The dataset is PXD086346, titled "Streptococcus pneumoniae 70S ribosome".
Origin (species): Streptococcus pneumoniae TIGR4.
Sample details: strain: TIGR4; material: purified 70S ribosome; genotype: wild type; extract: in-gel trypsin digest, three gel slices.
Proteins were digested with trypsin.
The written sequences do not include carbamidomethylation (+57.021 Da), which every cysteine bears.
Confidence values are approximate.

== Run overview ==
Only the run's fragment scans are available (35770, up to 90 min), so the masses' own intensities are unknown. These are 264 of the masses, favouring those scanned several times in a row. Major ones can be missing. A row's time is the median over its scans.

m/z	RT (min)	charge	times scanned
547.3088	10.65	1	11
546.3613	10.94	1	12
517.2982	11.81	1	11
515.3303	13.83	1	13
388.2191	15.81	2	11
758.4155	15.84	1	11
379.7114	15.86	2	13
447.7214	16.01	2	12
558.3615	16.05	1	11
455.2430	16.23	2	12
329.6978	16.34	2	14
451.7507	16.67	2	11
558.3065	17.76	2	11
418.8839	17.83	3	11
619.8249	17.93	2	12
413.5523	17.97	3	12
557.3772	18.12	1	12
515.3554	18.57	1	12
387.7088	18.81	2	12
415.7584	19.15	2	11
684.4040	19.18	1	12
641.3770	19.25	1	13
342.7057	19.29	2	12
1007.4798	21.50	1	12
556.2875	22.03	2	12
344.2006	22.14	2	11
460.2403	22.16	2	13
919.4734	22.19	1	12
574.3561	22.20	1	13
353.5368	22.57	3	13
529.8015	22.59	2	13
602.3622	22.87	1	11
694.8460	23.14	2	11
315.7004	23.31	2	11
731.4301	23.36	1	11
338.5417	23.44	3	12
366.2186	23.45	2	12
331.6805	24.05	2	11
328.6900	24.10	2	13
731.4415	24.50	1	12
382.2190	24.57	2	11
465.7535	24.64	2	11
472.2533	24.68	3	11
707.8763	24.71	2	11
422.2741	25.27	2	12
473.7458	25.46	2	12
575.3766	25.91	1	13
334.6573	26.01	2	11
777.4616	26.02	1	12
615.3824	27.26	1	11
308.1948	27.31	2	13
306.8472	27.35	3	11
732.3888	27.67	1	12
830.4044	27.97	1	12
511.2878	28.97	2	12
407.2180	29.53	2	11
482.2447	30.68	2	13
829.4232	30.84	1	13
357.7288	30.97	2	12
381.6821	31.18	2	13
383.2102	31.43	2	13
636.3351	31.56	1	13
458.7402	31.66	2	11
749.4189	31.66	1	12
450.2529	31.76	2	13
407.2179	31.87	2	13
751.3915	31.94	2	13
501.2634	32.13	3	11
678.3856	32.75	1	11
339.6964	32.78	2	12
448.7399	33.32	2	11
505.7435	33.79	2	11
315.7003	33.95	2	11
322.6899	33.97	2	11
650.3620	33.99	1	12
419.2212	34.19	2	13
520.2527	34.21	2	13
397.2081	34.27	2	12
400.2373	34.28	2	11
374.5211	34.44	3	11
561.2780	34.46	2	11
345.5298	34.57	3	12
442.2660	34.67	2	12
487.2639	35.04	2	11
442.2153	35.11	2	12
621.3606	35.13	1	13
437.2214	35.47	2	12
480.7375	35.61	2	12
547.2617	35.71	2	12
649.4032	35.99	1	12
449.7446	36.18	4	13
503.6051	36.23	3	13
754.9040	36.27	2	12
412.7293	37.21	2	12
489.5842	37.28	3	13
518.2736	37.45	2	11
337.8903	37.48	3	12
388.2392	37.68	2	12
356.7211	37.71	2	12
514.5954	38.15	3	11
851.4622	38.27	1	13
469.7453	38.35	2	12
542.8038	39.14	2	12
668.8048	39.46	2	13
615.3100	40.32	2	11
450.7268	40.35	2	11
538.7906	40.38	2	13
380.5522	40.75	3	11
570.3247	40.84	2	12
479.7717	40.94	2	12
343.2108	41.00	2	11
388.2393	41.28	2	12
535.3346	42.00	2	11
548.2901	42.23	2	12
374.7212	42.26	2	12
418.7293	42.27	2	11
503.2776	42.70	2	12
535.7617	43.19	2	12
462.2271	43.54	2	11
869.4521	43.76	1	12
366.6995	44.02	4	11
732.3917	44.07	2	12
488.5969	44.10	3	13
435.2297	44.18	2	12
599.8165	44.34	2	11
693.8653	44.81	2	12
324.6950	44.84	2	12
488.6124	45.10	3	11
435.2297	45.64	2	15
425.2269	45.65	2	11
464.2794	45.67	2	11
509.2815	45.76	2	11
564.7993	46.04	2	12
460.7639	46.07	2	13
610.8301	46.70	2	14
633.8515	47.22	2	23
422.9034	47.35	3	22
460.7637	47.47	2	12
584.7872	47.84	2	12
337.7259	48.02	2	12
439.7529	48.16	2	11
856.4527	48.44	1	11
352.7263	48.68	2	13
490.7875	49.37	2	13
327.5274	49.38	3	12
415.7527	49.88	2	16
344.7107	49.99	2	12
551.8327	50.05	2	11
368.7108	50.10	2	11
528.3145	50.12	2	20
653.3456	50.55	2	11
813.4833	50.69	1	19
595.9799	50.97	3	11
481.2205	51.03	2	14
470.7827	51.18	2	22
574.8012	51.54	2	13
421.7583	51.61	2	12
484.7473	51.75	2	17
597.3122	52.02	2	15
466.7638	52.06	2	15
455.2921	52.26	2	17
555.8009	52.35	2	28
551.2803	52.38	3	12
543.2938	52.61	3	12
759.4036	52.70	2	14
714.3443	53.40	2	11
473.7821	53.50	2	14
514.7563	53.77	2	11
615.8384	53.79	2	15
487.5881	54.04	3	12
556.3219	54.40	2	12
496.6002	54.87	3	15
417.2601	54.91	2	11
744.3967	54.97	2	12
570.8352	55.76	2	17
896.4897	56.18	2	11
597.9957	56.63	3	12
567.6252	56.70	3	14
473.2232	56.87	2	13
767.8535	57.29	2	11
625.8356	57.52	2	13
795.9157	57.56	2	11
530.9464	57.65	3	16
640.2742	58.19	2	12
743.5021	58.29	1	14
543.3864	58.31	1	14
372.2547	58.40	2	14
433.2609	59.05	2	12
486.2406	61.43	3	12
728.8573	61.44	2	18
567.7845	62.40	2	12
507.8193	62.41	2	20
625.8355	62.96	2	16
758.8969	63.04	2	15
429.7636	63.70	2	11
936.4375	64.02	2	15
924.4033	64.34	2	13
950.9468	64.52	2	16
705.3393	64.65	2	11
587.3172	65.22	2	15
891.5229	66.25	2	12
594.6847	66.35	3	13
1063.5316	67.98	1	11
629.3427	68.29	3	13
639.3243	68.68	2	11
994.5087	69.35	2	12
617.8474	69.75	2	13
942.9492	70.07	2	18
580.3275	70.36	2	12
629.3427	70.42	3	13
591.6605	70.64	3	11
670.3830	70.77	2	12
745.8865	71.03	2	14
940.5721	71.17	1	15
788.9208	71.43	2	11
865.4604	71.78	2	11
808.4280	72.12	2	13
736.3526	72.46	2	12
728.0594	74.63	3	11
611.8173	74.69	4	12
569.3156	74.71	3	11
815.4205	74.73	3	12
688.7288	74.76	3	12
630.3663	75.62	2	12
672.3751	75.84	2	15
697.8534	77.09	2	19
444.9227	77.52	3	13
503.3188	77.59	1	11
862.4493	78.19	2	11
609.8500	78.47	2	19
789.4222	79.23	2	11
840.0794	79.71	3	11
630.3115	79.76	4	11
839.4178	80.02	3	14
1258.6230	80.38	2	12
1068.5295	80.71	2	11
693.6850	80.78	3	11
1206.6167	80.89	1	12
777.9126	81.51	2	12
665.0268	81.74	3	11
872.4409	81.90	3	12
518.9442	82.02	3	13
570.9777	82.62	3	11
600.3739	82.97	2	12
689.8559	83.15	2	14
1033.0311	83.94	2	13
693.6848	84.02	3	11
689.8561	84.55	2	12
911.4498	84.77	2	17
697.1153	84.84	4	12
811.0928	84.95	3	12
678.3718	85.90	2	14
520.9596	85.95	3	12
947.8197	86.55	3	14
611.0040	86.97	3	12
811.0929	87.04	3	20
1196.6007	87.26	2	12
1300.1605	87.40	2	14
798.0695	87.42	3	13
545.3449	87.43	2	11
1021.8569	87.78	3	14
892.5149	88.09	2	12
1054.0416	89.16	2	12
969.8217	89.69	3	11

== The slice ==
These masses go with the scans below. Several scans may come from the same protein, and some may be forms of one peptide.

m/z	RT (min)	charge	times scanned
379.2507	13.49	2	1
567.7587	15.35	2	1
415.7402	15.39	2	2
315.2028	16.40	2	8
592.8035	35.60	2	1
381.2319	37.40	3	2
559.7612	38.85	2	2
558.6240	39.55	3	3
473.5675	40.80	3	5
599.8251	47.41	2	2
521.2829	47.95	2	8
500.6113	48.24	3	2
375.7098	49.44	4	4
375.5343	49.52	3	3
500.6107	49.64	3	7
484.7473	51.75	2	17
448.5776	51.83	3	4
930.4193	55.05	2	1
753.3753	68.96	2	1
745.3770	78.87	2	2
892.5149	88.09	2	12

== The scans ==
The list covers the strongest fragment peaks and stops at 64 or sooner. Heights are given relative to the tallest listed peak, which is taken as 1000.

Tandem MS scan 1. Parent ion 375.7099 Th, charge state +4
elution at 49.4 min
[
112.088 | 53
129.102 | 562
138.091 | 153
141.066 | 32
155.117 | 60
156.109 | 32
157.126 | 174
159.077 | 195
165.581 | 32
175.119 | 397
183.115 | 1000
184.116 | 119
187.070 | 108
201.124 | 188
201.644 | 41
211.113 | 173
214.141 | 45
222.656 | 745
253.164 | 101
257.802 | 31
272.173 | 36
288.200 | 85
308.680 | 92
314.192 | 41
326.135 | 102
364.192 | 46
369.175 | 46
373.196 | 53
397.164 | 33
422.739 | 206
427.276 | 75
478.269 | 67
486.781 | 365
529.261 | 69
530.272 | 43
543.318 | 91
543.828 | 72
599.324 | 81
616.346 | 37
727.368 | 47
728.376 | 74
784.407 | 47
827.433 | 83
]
Fragment assignments: y(1) +R 175.119; y(3)^2+ +LR 222.656; y(5) +GD 616.346; y(5)^2+ 308.680; y(6)^2+ +E 373.196; y(7)^2+ +V 422.739; y(8)^2+ +K 486.781; y(9)^2+ +I 543.318; y(2)-17 314.192; y(3)-17 427.276; y(3)-17^2+ 214.141; y(5)-17 599.324; y(6)-17 728.376; y(6)-18^2+ 364.192; y(7)-17 827.433; y(8)-17^2+ 478.269; b(3)-18 326.135; b(4)-18 397.164; a(2) 201.124; internal-DA-28 159.077; internal-DA 187.070; imm(R-17) 112.088
First choice: EVDAIKVEGDLRR
Confidence: secure
Source protein: Small ribosomal subunit protein uS13 (rpsM, P66392)

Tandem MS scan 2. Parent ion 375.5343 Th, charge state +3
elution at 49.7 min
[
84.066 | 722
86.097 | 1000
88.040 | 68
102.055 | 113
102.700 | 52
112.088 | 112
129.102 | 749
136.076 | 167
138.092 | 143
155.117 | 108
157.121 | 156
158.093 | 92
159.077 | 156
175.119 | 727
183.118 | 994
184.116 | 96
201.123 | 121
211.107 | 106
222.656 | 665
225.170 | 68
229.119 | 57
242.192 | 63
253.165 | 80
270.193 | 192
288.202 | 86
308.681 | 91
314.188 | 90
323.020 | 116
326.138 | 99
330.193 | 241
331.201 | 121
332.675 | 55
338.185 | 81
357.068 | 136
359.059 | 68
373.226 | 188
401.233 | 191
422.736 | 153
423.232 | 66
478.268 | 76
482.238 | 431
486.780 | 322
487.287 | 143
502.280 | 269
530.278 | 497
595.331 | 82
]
Fragment assignments: y(1) +R 175.119; y(2) +Y 338.185; y(4) +GS 482.238; y(5) +I 595.331; b(2) +RL 270.193; b(3) +M 401.233; b(3)^2+ 201.123; b(4) +E 530.278; y(1)-17 158.093; b(2)-17 253.165; a(4) 502.280; imm(L/I) 86.097; imm(E) 102.055; imm(R-17) 112.088; imm(Y) 136.076
First choice: RLMEIGSYR
Confidence: secure
Source protein: Small ribosomal subunit protein uS13 (rpsM, P66392)

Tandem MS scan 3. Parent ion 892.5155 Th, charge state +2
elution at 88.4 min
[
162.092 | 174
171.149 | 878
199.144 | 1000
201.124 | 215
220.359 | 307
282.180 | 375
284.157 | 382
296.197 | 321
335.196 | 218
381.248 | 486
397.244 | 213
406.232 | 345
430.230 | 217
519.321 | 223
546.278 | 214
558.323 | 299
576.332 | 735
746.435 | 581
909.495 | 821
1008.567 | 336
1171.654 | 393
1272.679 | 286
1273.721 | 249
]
Fragment assignments: y(3) +TSK 335.196; y(4) +A 406.232; y(5) +L 519.321; y(6) +G 576.332; y(8) +GI 746.435; y(9) +Y 909.495; y(10) +V 1008.567; y(11) +Y 1171.654; y(12) +T 1272.679; b(2) +VV 199.144; y(6)-18 558.323; b(4)-18 381.248; a(2) 171.149; internal-IS 201.124
First choice: VVISLTYVYGIGLATSK
Confidence: secure
Source protein: Small ribosomal subunit protein uS13 (rpsM, P66392)

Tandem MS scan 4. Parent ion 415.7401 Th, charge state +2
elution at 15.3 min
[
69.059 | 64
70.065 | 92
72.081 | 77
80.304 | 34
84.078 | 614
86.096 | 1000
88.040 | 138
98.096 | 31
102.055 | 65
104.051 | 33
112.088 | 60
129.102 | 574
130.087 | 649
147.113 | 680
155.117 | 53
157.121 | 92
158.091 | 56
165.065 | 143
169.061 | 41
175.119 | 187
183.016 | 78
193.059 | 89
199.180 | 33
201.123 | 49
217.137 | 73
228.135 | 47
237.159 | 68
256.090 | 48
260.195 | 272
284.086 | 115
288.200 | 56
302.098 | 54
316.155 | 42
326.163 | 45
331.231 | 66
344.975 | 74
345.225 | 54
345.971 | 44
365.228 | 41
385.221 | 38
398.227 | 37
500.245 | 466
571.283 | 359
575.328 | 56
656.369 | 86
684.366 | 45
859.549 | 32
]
Fragment assignments: y(1) +K 147.113; y(2) +I 260.195; y(3) +A 331.231; b(3) +REV 385.221; b(4) +D 500.245; b(5) +A 571.283; b(6) +I 684.366; y(1)-18 129.102; y(1)-17 130.087; y(6)-18 656.369; imm(V) 72.081; imm(L/I) 86.096; imm(D) 88.040; imm(E) 102.055; imm(R-17) 112.088
First choice: REVDAIK
Confidence: uncertain
Source protein: Small ribosomal subunit protein uS13 (rpsM, P66392), if the peptide is right

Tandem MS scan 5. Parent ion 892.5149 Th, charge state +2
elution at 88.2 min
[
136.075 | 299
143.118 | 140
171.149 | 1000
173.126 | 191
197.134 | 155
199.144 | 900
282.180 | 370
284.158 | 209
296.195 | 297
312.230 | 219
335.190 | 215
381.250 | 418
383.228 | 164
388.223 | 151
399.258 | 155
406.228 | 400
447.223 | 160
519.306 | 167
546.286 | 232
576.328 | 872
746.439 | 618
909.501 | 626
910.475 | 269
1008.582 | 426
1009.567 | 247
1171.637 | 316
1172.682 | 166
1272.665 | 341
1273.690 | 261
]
The same precursor as scan 3 and at about the same time. The peaks in common include scan 3's y(3), y(4), y(6), y(8), y(9), y(10), y(11) and y(12).
Fragment assignments: y(3) +TSK 335.190; y(4) +A 406.228; y(5) +L 519.306; y(6) +G 576.328; y(8) +GI 746.439; y(9) +Y 909.501; y(10) +V 1008.582; y(11) +Y 1171.637; y(12) +T 1272.665; b(2) +VV 199.144; b(3) +I 312.230; b(4) +S 399.258; y(4)-18 388.223; b(4)-18 381.250; a(2) 171.149; imm(Y) 136.075
First choice: VVISLTYVYGIGLATSK
Confidence: secure
Source protein: Small ribosomal subunit protein uS13 (rpsM, P66392)

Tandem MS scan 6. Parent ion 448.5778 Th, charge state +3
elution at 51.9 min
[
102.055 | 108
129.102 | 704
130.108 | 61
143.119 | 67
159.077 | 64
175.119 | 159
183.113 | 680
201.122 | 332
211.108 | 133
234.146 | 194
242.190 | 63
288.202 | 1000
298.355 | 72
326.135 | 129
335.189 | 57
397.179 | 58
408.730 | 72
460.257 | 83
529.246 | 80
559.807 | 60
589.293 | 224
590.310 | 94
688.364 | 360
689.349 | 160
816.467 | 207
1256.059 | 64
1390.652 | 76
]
Against scan 1, the neutral mass is about 156.10 Da lighter. Shared peaks include scan 1's y(1). Shifted by that mass, divided by the ion's charge: scan 1's y(5) to 460.257 (y(4) here), y(8)^2+ to 408.730 (y(7)^2+ here).
Fragment assignments: y(1) +R 175.119; y(2) +L 288.202; y(4) +GD 460.257; y(5) +E 589.293; y(6) +V 688.364; y(7) +K 816.467; y(7)^2+ 408.730; b(2)-18 211.108; b(3)-18 326.135; b(4)-18 397.179; a(1) 102.055; a(2) 201.122
First choice: EVDAIKVEGDLR
Confidence: secure
Source protein: Small ribosomal subunit protein uS13 (rpsM, P66392)

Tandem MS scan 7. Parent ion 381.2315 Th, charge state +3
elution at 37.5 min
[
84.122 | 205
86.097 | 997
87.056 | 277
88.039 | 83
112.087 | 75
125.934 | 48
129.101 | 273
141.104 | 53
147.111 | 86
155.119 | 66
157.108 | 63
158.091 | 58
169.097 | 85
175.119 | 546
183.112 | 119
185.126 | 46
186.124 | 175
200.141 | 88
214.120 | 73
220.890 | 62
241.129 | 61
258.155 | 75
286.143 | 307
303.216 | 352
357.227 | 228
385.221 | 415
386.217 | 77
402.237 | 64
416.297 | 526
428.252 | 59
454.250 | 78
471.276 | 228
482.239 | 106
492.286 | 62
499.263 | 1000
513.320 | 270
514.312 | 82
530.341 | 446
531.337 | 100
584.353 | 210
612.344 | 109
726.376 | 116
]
Fragment assignments: y(1) +R 175.119; y(2) +K 303.216; y(3) +I 416.297; y(4) +N 530.341; b(3) +REV 385.221; b(4) +N 499.263; b(5) +L 612.344; b(6) +N 726.376; y(1)-18 157.108; y(1)-17 158.091; y(3)-17^2+ 200.141; y(4)-17 513.320; b(4)-17 482.239; b(4)-18^2+ 241.129; a(2) 258.155; a(3) 357.227; a(5) 584.353; internal-VN-28 186.124; internal-VN 214.120; imm(L/I) 86.097; imm(N) 87.056; imm(R-17) 112.087
First choice: REVNLNIKR
Confidence: secure
Source protein: Small ribosomal subunit protein uS13 (rpsM, P66392)

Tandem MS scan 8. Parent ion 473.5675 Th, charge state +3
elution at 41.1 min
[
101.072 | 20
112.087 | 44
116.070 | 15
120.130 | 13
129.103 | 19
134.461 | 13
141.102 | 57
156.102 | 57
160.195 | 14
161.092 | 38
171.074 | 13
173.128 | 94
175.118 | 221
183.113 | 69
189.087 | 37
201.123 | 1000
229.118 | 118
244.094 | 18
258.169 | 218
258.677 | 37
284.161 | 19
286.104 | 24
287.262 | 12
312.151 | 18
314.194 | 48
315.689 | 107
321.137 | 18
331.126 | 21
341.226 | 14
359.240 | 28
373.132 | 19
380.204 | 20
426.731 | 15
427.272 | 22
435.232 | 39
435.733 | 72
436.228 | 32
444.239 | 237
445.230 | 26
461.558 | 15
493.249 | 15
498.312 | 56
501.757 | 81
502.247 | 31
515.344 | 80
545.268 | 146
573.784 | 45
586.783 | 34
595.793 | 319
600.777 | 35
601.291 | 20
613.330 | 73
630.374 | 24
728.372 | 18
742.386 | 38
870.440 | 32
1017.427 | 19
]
Fragment assignments: y(1) +R 175.118; y(4) +AIR 515.344; y(5) +D 630.374; y(5)^2+ 315.689; y(6)^2+ +E 380.204; y(7)^2+ +Q 444.239; y(8)^2+ +D 501.757; y(9)^2+ +S 545.268; y(10)^2+ +T 595.793; b(2) +DL 229.118; y(2)-17 314.194; y(3)-17 427.272; y(4)-17 498.312; y(6)-17 742.386; y(7)-17 870.440; y(7)-18^2+ 435.232; y(7)-17^2+ 435.733; y(10)-18^2+ 586.783; b(3)-18 312.151; a(2) 201.123; internal-TS-28 161.092; internal-TS 189.087; internal-DQ 244.094; internal-SDQ 331.126; imm(Q) 101.072; imm(R-17) 112.087
First choice: DLTSDQEDAIRR
Confidence: secure
Source protein: Small ribosomal subunit protein uS13 (rpsM, P66392)

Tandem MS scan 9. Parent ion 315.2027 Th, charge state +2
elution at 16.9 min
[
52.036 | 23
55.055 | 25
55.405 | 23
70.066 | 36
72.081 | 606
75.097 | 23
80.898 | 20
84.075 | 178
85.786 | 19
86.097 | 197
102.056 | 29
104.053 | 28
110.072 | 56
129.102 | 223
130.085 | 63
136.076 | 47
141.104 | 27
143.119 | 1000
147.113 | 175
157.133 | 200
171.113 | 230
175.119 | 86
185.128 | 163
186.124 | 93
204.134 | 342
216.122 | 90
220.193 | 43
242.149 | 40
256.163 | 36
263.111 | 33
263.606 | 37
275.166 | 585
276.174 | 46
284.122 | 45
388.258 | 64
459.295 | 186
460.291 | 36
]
Fragment assignments: y(1) +K 147.113; y(2) +G 204.134; y(3) +A 275.166; y(4) +I 388.258; y(5) +A 459.295; b(2) +AV 171.113; b(3) +A 242.149; y(1)-18 129.102; y(1)-17 130.085; y(2)-18 186.124; a(2) 143.119; internal-AI-28 157.133; internal-AI 185.128; internal-AIA 256.163; imm(V) 72.081; imm(L/I) 86.097
First choice: AVAIAGK
Confidence: probable
Source protein: Small ribosomal subunit protein uS13 (rpsM, P66392)

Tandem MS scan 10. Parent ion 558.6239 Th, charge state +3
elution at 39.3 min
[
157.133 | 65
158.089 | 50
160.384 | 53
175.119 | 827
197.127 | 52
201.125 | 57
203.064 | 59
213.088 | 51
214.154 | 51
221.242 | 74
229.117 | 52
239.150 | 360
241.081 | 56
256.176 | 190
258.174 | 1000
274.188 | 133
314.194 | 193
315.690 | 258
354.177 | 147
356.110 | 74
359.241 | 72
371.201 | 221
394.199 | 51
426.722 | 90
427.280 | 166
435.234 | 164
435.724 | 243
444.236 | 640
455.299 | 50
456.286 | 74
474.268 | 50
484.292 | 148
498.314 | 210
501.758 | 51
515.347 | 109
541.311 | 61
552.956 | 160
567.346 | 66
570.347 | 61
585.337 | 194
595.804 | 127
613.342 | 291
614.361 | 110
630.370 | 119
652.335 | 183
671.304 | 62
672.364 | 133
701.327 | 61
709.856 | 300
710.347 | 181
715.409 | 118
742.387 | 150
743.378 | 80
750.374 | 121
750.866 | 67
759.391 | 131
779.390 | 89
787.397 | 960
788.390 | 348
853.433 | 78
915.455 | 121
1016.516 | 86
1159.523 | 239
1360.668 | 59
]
Against scan 8, the neutral mass is about 255.17 Da heavier. The peaks in common include that scan's y(1), y(4), y(5), y(5)^2+, y(7)^2+ and y(8)^2+. Moved by the same mass: that scan's b(2) to 484.292 (b(4) here).
Fragment assignments: y(1) +R 175.119; y(4) +AIR 515.347; y(4)^2+ 258.174; y(5) +D 630.370; y(5)^2+ 315.690; y(7)^2+ +QE 444.236; y(8)^2+ +D 501.758; y(11)^2+ +LTS 652.335; y(12)^2+ +D 709.856; b(2) +VR 256.176; b(3) +D 371.201; b(4) +L 484.292; b(5) +T 585.337; b(6) +S 672.364; b(7) +D 787.397; b(7)^2+ 394.199; b(8) +Q 915.455; b(10) +ED 1159.523; b(13)^2+ +AIR 750.374; y(2)-17 314.194; y(3)-17 427.280; y(4)-17 498.314; y(5)-17 613.342; y(6)-17 742.387; y(7)-18^2+ 435.234; y(7)-17^2+ 435.724; y(12)-17^2+ 701.327; y(13)-17^2+ 779.390; b(2)-17 239.150; b(3)-17 354.177; prec-17^3+ 552.956; internal-DL-28 201.125; internal-SD 203.064; internal-DL 229.117
First choice: VRDLTSDQEDAIRR
Confidence: secure
Source protein: Small ribosomal subunit protein uS13 (rpsM, P66392)

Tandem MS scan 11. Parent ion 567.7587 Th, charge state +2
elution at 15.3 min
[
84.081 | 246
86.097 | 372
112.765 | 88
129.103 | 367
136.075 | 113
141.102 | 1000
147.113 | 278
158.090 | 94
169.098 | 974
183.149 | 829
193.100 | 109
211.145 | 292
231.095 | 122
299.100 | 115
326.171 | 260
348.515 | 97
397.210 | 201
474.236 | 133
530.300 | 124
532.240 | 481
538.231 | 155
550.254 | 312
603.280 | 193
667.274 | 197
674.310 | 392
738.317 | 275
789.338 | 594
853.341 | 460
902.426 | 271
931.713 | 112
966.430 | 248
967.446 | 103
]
Fragment assignments: y(4) 538.231; y(5) +E 667.274; y(6) +A 738.317; y(7) +D 853.341; y(8) +L 966.430; y(9)^2+ +P 532.240; b(2) +AP 169.098; b(4) +LD 397.210; y(1)-17 158.090; y(4)-64 474.236; y(5)-64 603.280; y(6)-64 674.310; y(7)-64 789.338; y(8)-64 902.426; a(2) 141.102; internal-PL-28 183.149; internal-PL 211.145; internal-PLD 326.171; imm(L/I) 86.097
First choice: APLDAEEM(ox)SR
Confidence: secure
Source protein: Magnesium transporter, CorA family (SP_0185, A0A0H2UNC1)

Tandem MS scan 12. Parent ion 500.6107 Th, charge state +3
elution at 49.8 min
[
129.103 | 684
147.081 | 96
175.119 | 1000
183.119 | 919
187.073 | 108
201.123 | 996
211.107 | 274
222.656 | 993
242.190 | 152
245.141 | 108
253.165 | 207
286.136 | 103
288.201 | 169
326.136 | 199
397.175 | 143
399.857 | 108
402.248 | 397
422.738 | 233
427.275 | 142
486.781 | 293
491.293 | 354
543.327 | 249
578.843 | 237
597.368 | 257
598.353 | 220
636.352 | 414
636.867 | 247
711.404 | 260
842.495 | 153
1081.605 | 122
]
The same neutral mass as scan 1, in a different charge state and at about the same time. Recurring here: that scan's y(1), y(3)^2+, y(7)^2+, y(8)^2+ and y(9)^2+.
Fragment assignments: y(1) +R 175.119; y(3)^2+ +LR 222.656; y(7)^2+ 422.738; y(8)^2+ +K 486.781; y(9)^2+ +I 543.327; y(10)^2+ +A 578.843; y(11)^2+ +D 636.352; y(3)-17 427.275; y(5)-18 598.353; b(2)-18 211.107; b(3)-18 326.136; b(4)-18 397.175; a(2) 201.123; internal-DA 187.073
First choice: EVDAIKVEGDLRR
Confidence: secure
Source protein: Small ribosomal subunit protein uS13 (rpsM, P66392)

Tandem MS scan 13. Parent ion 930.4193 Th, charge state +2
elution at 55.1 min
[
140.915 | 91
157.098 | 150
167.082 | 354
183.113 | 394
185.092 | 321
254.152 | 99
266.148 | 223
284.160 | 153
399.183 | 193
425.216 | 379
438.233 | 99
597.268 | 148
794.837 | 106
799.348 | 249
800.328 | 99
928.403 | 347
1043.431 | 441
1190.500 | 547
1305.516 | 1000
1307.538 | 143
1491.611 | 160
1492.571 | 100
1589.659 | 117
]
Fragment assignments: y(3) +YSR 425.216; y(5) +GD 597.268; y(7) +TT 799.348; y(8) +E 928.403; y(9) +D 1043.431; y(10) +F 1190.500; y(11) +N(deam) 1305.516; y(13) +SV 1491.611; y(14)^2+ +P 794.837; b(2)-18 183.113; b(3)-18 254.152; b(5)-18 438.233; internal-PS-28 157.098; internal-PS-18 167.082; internal-PS 185.092; internal-PSV 284.160
First choice: VTAPSVN(deam)FDETTGDYSR
Confidence: secure
Source protein: Large ribosomal subunit protein bL32 (rpmF, Q97NB7)

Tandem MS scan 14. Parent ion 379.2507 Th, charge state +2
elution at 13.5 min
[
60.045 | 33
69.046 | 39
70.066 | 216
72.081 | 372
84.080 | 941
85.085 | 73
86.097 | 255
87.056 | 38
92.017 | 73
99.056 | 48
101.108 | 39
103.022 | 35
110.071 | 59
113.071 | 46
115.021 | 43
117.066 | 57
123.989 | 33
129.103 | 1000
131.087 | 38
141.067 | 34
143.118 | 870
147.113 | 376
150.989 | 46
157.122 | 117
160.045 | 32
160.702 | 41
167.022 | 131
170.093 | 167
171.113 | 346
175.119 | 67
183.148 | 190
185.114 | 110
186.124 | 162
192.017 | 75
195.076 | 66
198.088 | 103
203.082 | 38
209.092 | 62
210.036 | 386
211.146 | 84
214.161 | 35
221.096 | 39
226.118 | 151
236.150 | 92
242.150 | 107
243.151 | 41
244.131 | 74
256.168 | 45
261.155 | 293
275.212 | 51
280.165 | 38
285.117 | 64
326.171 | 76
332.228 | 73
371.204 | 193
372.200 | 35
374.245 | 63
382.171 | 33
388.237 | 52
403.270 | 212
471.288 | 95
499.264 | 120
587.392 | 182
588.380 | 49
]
Compared with scan 9, the neutral mass is about 128.10 Da heavier. Shared peaks include that scan's b(2), b(3) and y(1). Shifted by that mass: that scan's y(2) to 332.228 (y(3) here), y(3) to 403.270 (y(4) here), y(5) to 587.392 (y(6) here).
Fragment assignments: y(1) +K 147.113; y(2) +K 275.212; y(3) +G 332.228; y(4) +A 403.270; y(6) +AI 587.392; b(2) +AV 171.113; b(3) +A 242.150; y(1)-18 129.103; a(2) 143.118; internal-AIA 256.168; imm(V) 72.081; imm(K-17) 84.080; imm(L/I) 86.097; imm(K) 101.108; imm(K-17) isotope 85.085
First choice: AVAIAGKK
Confidence: secure
Source protein: Small ribosomal subunit protein uS13 (rpsM, P66392)

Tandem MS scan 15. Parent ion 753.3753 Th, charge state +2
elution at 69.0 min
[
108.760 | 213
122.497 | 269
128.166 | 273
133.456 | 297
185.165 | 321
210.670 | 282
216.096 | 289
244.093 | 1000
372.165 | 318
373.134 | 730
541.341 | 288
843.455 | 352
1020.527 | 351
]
Fragment assignments: y(8) 1020.527; b(2) +NE 244.093; b(3) +E 373.134; a(2) 216.096
First choice: NEELIELM(ox)ELEK
Confidence: probable
Source protein: Magnesium transporter, CorA family (SP_0185, A0A0H2UNC1)

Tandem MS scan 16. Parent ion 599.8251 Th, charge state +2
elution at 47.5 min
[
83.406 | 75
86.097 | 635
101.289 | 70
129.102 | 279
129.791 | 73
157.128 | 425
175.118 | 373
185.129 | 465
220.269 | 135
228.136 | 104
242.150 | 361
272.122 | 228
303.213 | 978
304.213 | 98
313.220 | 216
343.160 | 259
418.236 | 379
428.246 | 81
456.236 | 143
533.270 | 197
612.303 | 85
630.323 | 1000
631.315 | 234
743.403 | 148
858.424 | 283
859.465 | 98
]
Fragment assignments: y(1) +R 175.118; y(2) +K 303.213; y(3) +D 418.236; y(4) +N(deam) 533.270; y(5) +P 630.323; y(6) +I 743.403; y(7) +D 858.424; b(2) +IA 185.129; b(3) +G 242.150; y(5)-18 612.303; internal-AGV 228.136; internal-GVD 272.122; internal-AGVD 343.160; imm(L/I) 86.097
First choice: IAGVDIPN(deam)DKR
Confidence: secure
Source protein: Small ribosomal subunit protein uS13 (rpsM, P66392)

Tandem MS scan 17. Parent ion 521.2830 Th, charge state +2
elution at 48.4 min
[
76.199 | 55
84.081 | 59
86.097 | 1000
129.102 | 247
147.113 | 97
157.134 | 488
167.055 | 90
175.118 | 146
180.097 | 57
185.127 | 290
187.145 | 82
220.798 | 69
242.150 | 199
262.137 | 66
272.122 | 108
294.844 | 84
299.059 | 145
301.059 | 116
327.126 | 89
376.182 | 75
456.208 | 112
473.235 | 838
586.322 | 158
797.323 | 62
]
Against scan 16, this peptide measures about 157.08 Da lighter. Recurring here: scan 16's b(2) and b(3). Shifted by that mass: that scan's y(4) to 376.182 (y(3) here), y(5) to 473.235 (y(4) here), y(6) to 586.322 (y(5) here).
Fragment assignments: y(1) +K 147.113; y(2) +D 262.137; y(3) +N 376.182; y(4) +P 473.235; y(5) +I 586.322; b(2) +IA 185.127; b(3) +G 242.150; y(1)-18 129.102; y(4)-17 456.208; a(2) 157.134; internal-GVD 272.122; imm(K-17) 84.081; imm(L/I) 86.097
First choice: IAGVDIPNDK
Confidence: secure
Source protein: Small ribosomal subunit protein uS13 (rpsM, P66392)

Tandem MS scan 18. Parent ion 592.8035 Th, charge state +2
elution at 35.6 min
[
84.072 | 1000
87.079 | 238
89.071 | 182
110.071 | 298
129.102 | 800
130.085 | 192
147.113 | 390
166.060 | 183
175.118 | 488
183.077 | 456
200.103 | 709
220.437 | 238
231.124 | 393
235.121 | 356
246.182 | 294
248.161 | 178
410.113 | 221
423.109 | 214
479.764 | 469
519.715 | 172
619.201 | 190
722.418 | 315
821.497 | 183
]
Fragment assignments: nothing assigned
First choice: unidentified

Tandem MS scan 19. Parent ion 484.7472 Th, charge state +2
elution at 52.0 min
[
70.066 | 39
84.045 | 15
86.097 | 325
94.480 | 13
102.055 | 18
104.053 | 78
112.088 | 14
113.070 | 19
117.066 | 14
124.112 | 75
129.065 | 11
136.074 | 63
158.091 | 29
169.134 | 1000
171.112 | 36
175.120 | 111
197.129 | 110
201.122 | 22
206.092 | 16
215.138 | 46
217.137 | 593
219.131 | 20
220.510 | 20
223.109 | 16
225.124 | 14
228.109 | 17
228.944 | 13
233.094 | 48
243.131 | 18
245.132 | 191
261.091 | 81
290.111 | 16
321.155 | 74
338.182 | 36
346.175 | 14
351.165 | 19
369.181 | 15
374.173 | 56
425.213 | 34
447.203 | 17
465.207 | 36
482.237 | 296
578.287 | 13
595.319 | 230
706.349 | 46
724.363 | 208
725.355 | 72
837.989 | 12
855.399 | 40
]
Against scan 2, this peptide measures about 156.10 Da lighter. Recurring here: scan 2's y(1), y(2), y(4) and y(5). Shifted by that mass: scan 2's b(3) to 245.132 (b(2) here), b(4) to 374.173 (b(3) here).
Fragment assignments: y(1) +R 175.120; y(2) +Y 338.182; y(3) +S 425.213; y(4) +G 482.237; y(5) +I 595.319; y(6) +E 724.363; y(7) +M 855.399; b(2) +LM 245.132; b(3) +E 374.173; y(1)-17 158.091; y(2)-17 321.155; y(4)-17 465.207; y(5)-17 578.287; y(6)-18 706.349; a(2) 217.137; a(3) 346.175; internal-IG 171.112; internal-EI-28 215.138; internal-EI-18 225.124; internal-ME-28 233.094; internal-EI 243.131; internal-ME 261.091; imm(E-18) 84.045; imm(L/I) 86.097; imm(E) 102.055; imm(M) 104.053; imm(R-17) 112.088; imm(Y) 136.074
First choice: LMEIGSYR
Confidence: secure
Source protein: Small ribosomal subunit protein uS13 (rpsM, P66392)

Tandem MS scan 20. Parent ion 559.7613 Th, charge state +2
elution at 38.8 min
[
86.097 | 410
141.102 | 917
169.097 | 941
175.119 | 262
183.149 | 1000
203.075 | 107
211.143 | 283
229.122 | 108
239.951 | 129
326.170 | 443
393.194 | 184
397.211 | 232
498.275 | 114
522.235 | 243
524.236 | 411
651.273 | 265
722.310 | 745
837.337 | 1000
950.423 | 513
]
Compared with scan 11, the neutral mass is about 15.99 Da lighter. The peaks in common include that scan's b(2) and b(4). Shifted by that mass: that scan's y(4) to 522.235, y(5) to 651.273, y(6) to 722.310, y(7) to 837.337, y(8) to 950.423.
Fragment assignments: y(1) +R 175.119; y(3) +MS 393.194; y(4) +E 522.235; y(5) +E 651.273; y(6) +A 722.310; y(7) +D 837.337; y(8) +L 950.423; y(9)^2+ +P 524.236; b(2) +AP 169.097; b(4) +LD 397.211; a(2) 141.102; internal-PL-28 183.149; internal-PL 211.143; internal-PLD 326.170; imm(L/I) 86.097
First choice: APLDAEEMSR
Confidence: secure
Source protein: Magnesium transporter, CorA family (SP_0185, A0A0H2UNC1)

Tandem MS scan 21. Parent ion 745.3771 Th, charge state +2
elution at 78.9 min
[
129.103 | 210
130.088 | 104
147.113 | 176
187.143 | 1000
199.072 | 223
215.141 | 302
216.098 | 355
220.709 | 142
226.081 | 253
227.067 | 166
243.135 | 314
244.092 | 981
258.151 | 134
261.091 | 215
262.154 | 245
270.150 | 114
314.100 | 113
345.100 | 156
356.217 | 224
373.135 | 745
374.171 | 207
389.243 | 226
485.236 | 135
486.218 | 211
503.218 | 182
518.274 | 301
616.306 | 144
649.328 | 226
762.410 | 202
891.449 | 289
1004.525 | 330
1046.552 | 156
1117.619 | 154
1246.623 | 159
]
Relative to scan 15, the neutral mass is about 16.00 Da lighter. The peaks in common include that scan's b(2) and b(3). Moved by the same mass: that scan's y(8) to 1004.525.
Fragment assignments: y(1) +K 147.113; y(3) +LE 389.243; y(4) +E 518.274; y(5) +M 649.328; y(6) +L 762.410; y(7) +E 891.449; y(8) +I 1004.525; y(9) +L 1117.619; b(2) +NE 244.092; b(3) +E 373.135; b(4) +L 486.218; y(1)-18 129.103; y(1)-17 130.088; b(2)-18 226.081; b(2)-17 227.067; a(2) 216.098; internal-EL 243.135; internal-ME 261.091; internal-ELI 356.217; internal-ELME 503.218
First choice: NEELIELMELEK
Confidence: secure
Source protein: Magnesium transporter, CorA family (SP_0185, A0A0H2UNC1)

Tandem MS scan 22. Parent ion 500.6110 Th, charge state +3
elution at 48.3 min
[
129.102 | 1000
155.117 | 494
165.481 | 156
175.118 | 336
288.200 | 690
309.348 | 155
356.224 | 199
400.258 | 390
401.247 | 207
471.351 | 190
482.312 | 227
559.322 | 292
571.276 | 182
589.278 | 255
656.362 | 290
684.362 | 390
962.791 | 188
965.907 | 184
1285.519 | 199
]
Fragment assignments: y(1) +R 175.118; y(2) +L 288.200; b(5) 571.276; b(6) +I 684.362
First choice: REVDAIKVEGDLR
Confidence: probable
Source protein: Small ribosomal subunit protein uS13 (rpsM, P66392)

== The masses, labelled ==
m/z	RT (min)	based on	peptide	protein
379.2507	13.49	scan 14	AVAIAGKK	rpsM
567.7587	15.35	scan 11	APLDAEEM(ox)SR	Magnesium transporter, CorA family (A0A0H2UNC1)
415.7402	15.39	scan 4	REVDAIK (only a guess)	rpsM, if the peptide is right
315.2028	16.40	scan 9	AVAIAGK	rpsM
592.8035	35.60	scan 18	unassigned	-
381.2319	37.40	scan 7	REVNLNIKR	rpsM
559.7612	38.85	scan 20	APLDAEEMSR	Magnesium transporter, CorA family (A0A0H2UNC1)
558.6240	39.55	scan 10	VRDLTSDQEDAIRR	rpsM
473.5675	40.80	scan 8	DLTSDQEDAIRR	rpsM
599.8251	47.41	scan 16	IAGVDIPN(deam)DKR	rpsM
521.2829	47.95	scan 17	IAGVDIPNDK	rpsM
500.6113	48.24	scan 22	REVDAIKVEGDLR	rpsM
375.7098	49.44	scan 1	EVDAIKVEGDLRR	rpsM
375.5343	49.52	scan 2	RLMEIGSYR	rpsM
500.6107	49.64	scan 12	EVDAIKVEGDLRR	rpsM
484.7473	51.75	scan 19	LMEIGSYR	rpsM
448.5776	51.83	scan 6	EVDAIKVEGDLR	rpsM
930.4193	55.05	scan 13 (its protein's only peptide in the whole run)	VTAPSVN(deam)FDETTGDYSR	rpmF (rests on one peptide)
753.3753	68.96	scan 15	NEELIELM(ox)ELEK	Magnesium transporter, CorA family (A0A0H2UNC1)
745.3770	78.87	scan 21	NEELIELMELEK	Magnesium transporter, CorA family (A0A0H2UNC1)
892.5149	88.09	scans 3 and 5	VVISLTYVYGIGLATSK	rpsM

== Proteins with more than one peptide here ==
- Scans 1, 2, 3, 5, 6, 7, 8, 9, 10, 12, 14, 16, 17, 19 and 22: 13 peptides of Small ribosomal subunit protein uS13 (rpsM, P66392). These scans cover residues 4-31, 45-87 and 113-120 of its 121 residues. Scan 4 may belong here too.
- Scans 11, 15, 20 and 21: 2 peptides of Magnesium transporter, CorA family (SP_0185, A0A0H2UNC1). These scans cover residues 50-59 and 165-176 of its 314 residues.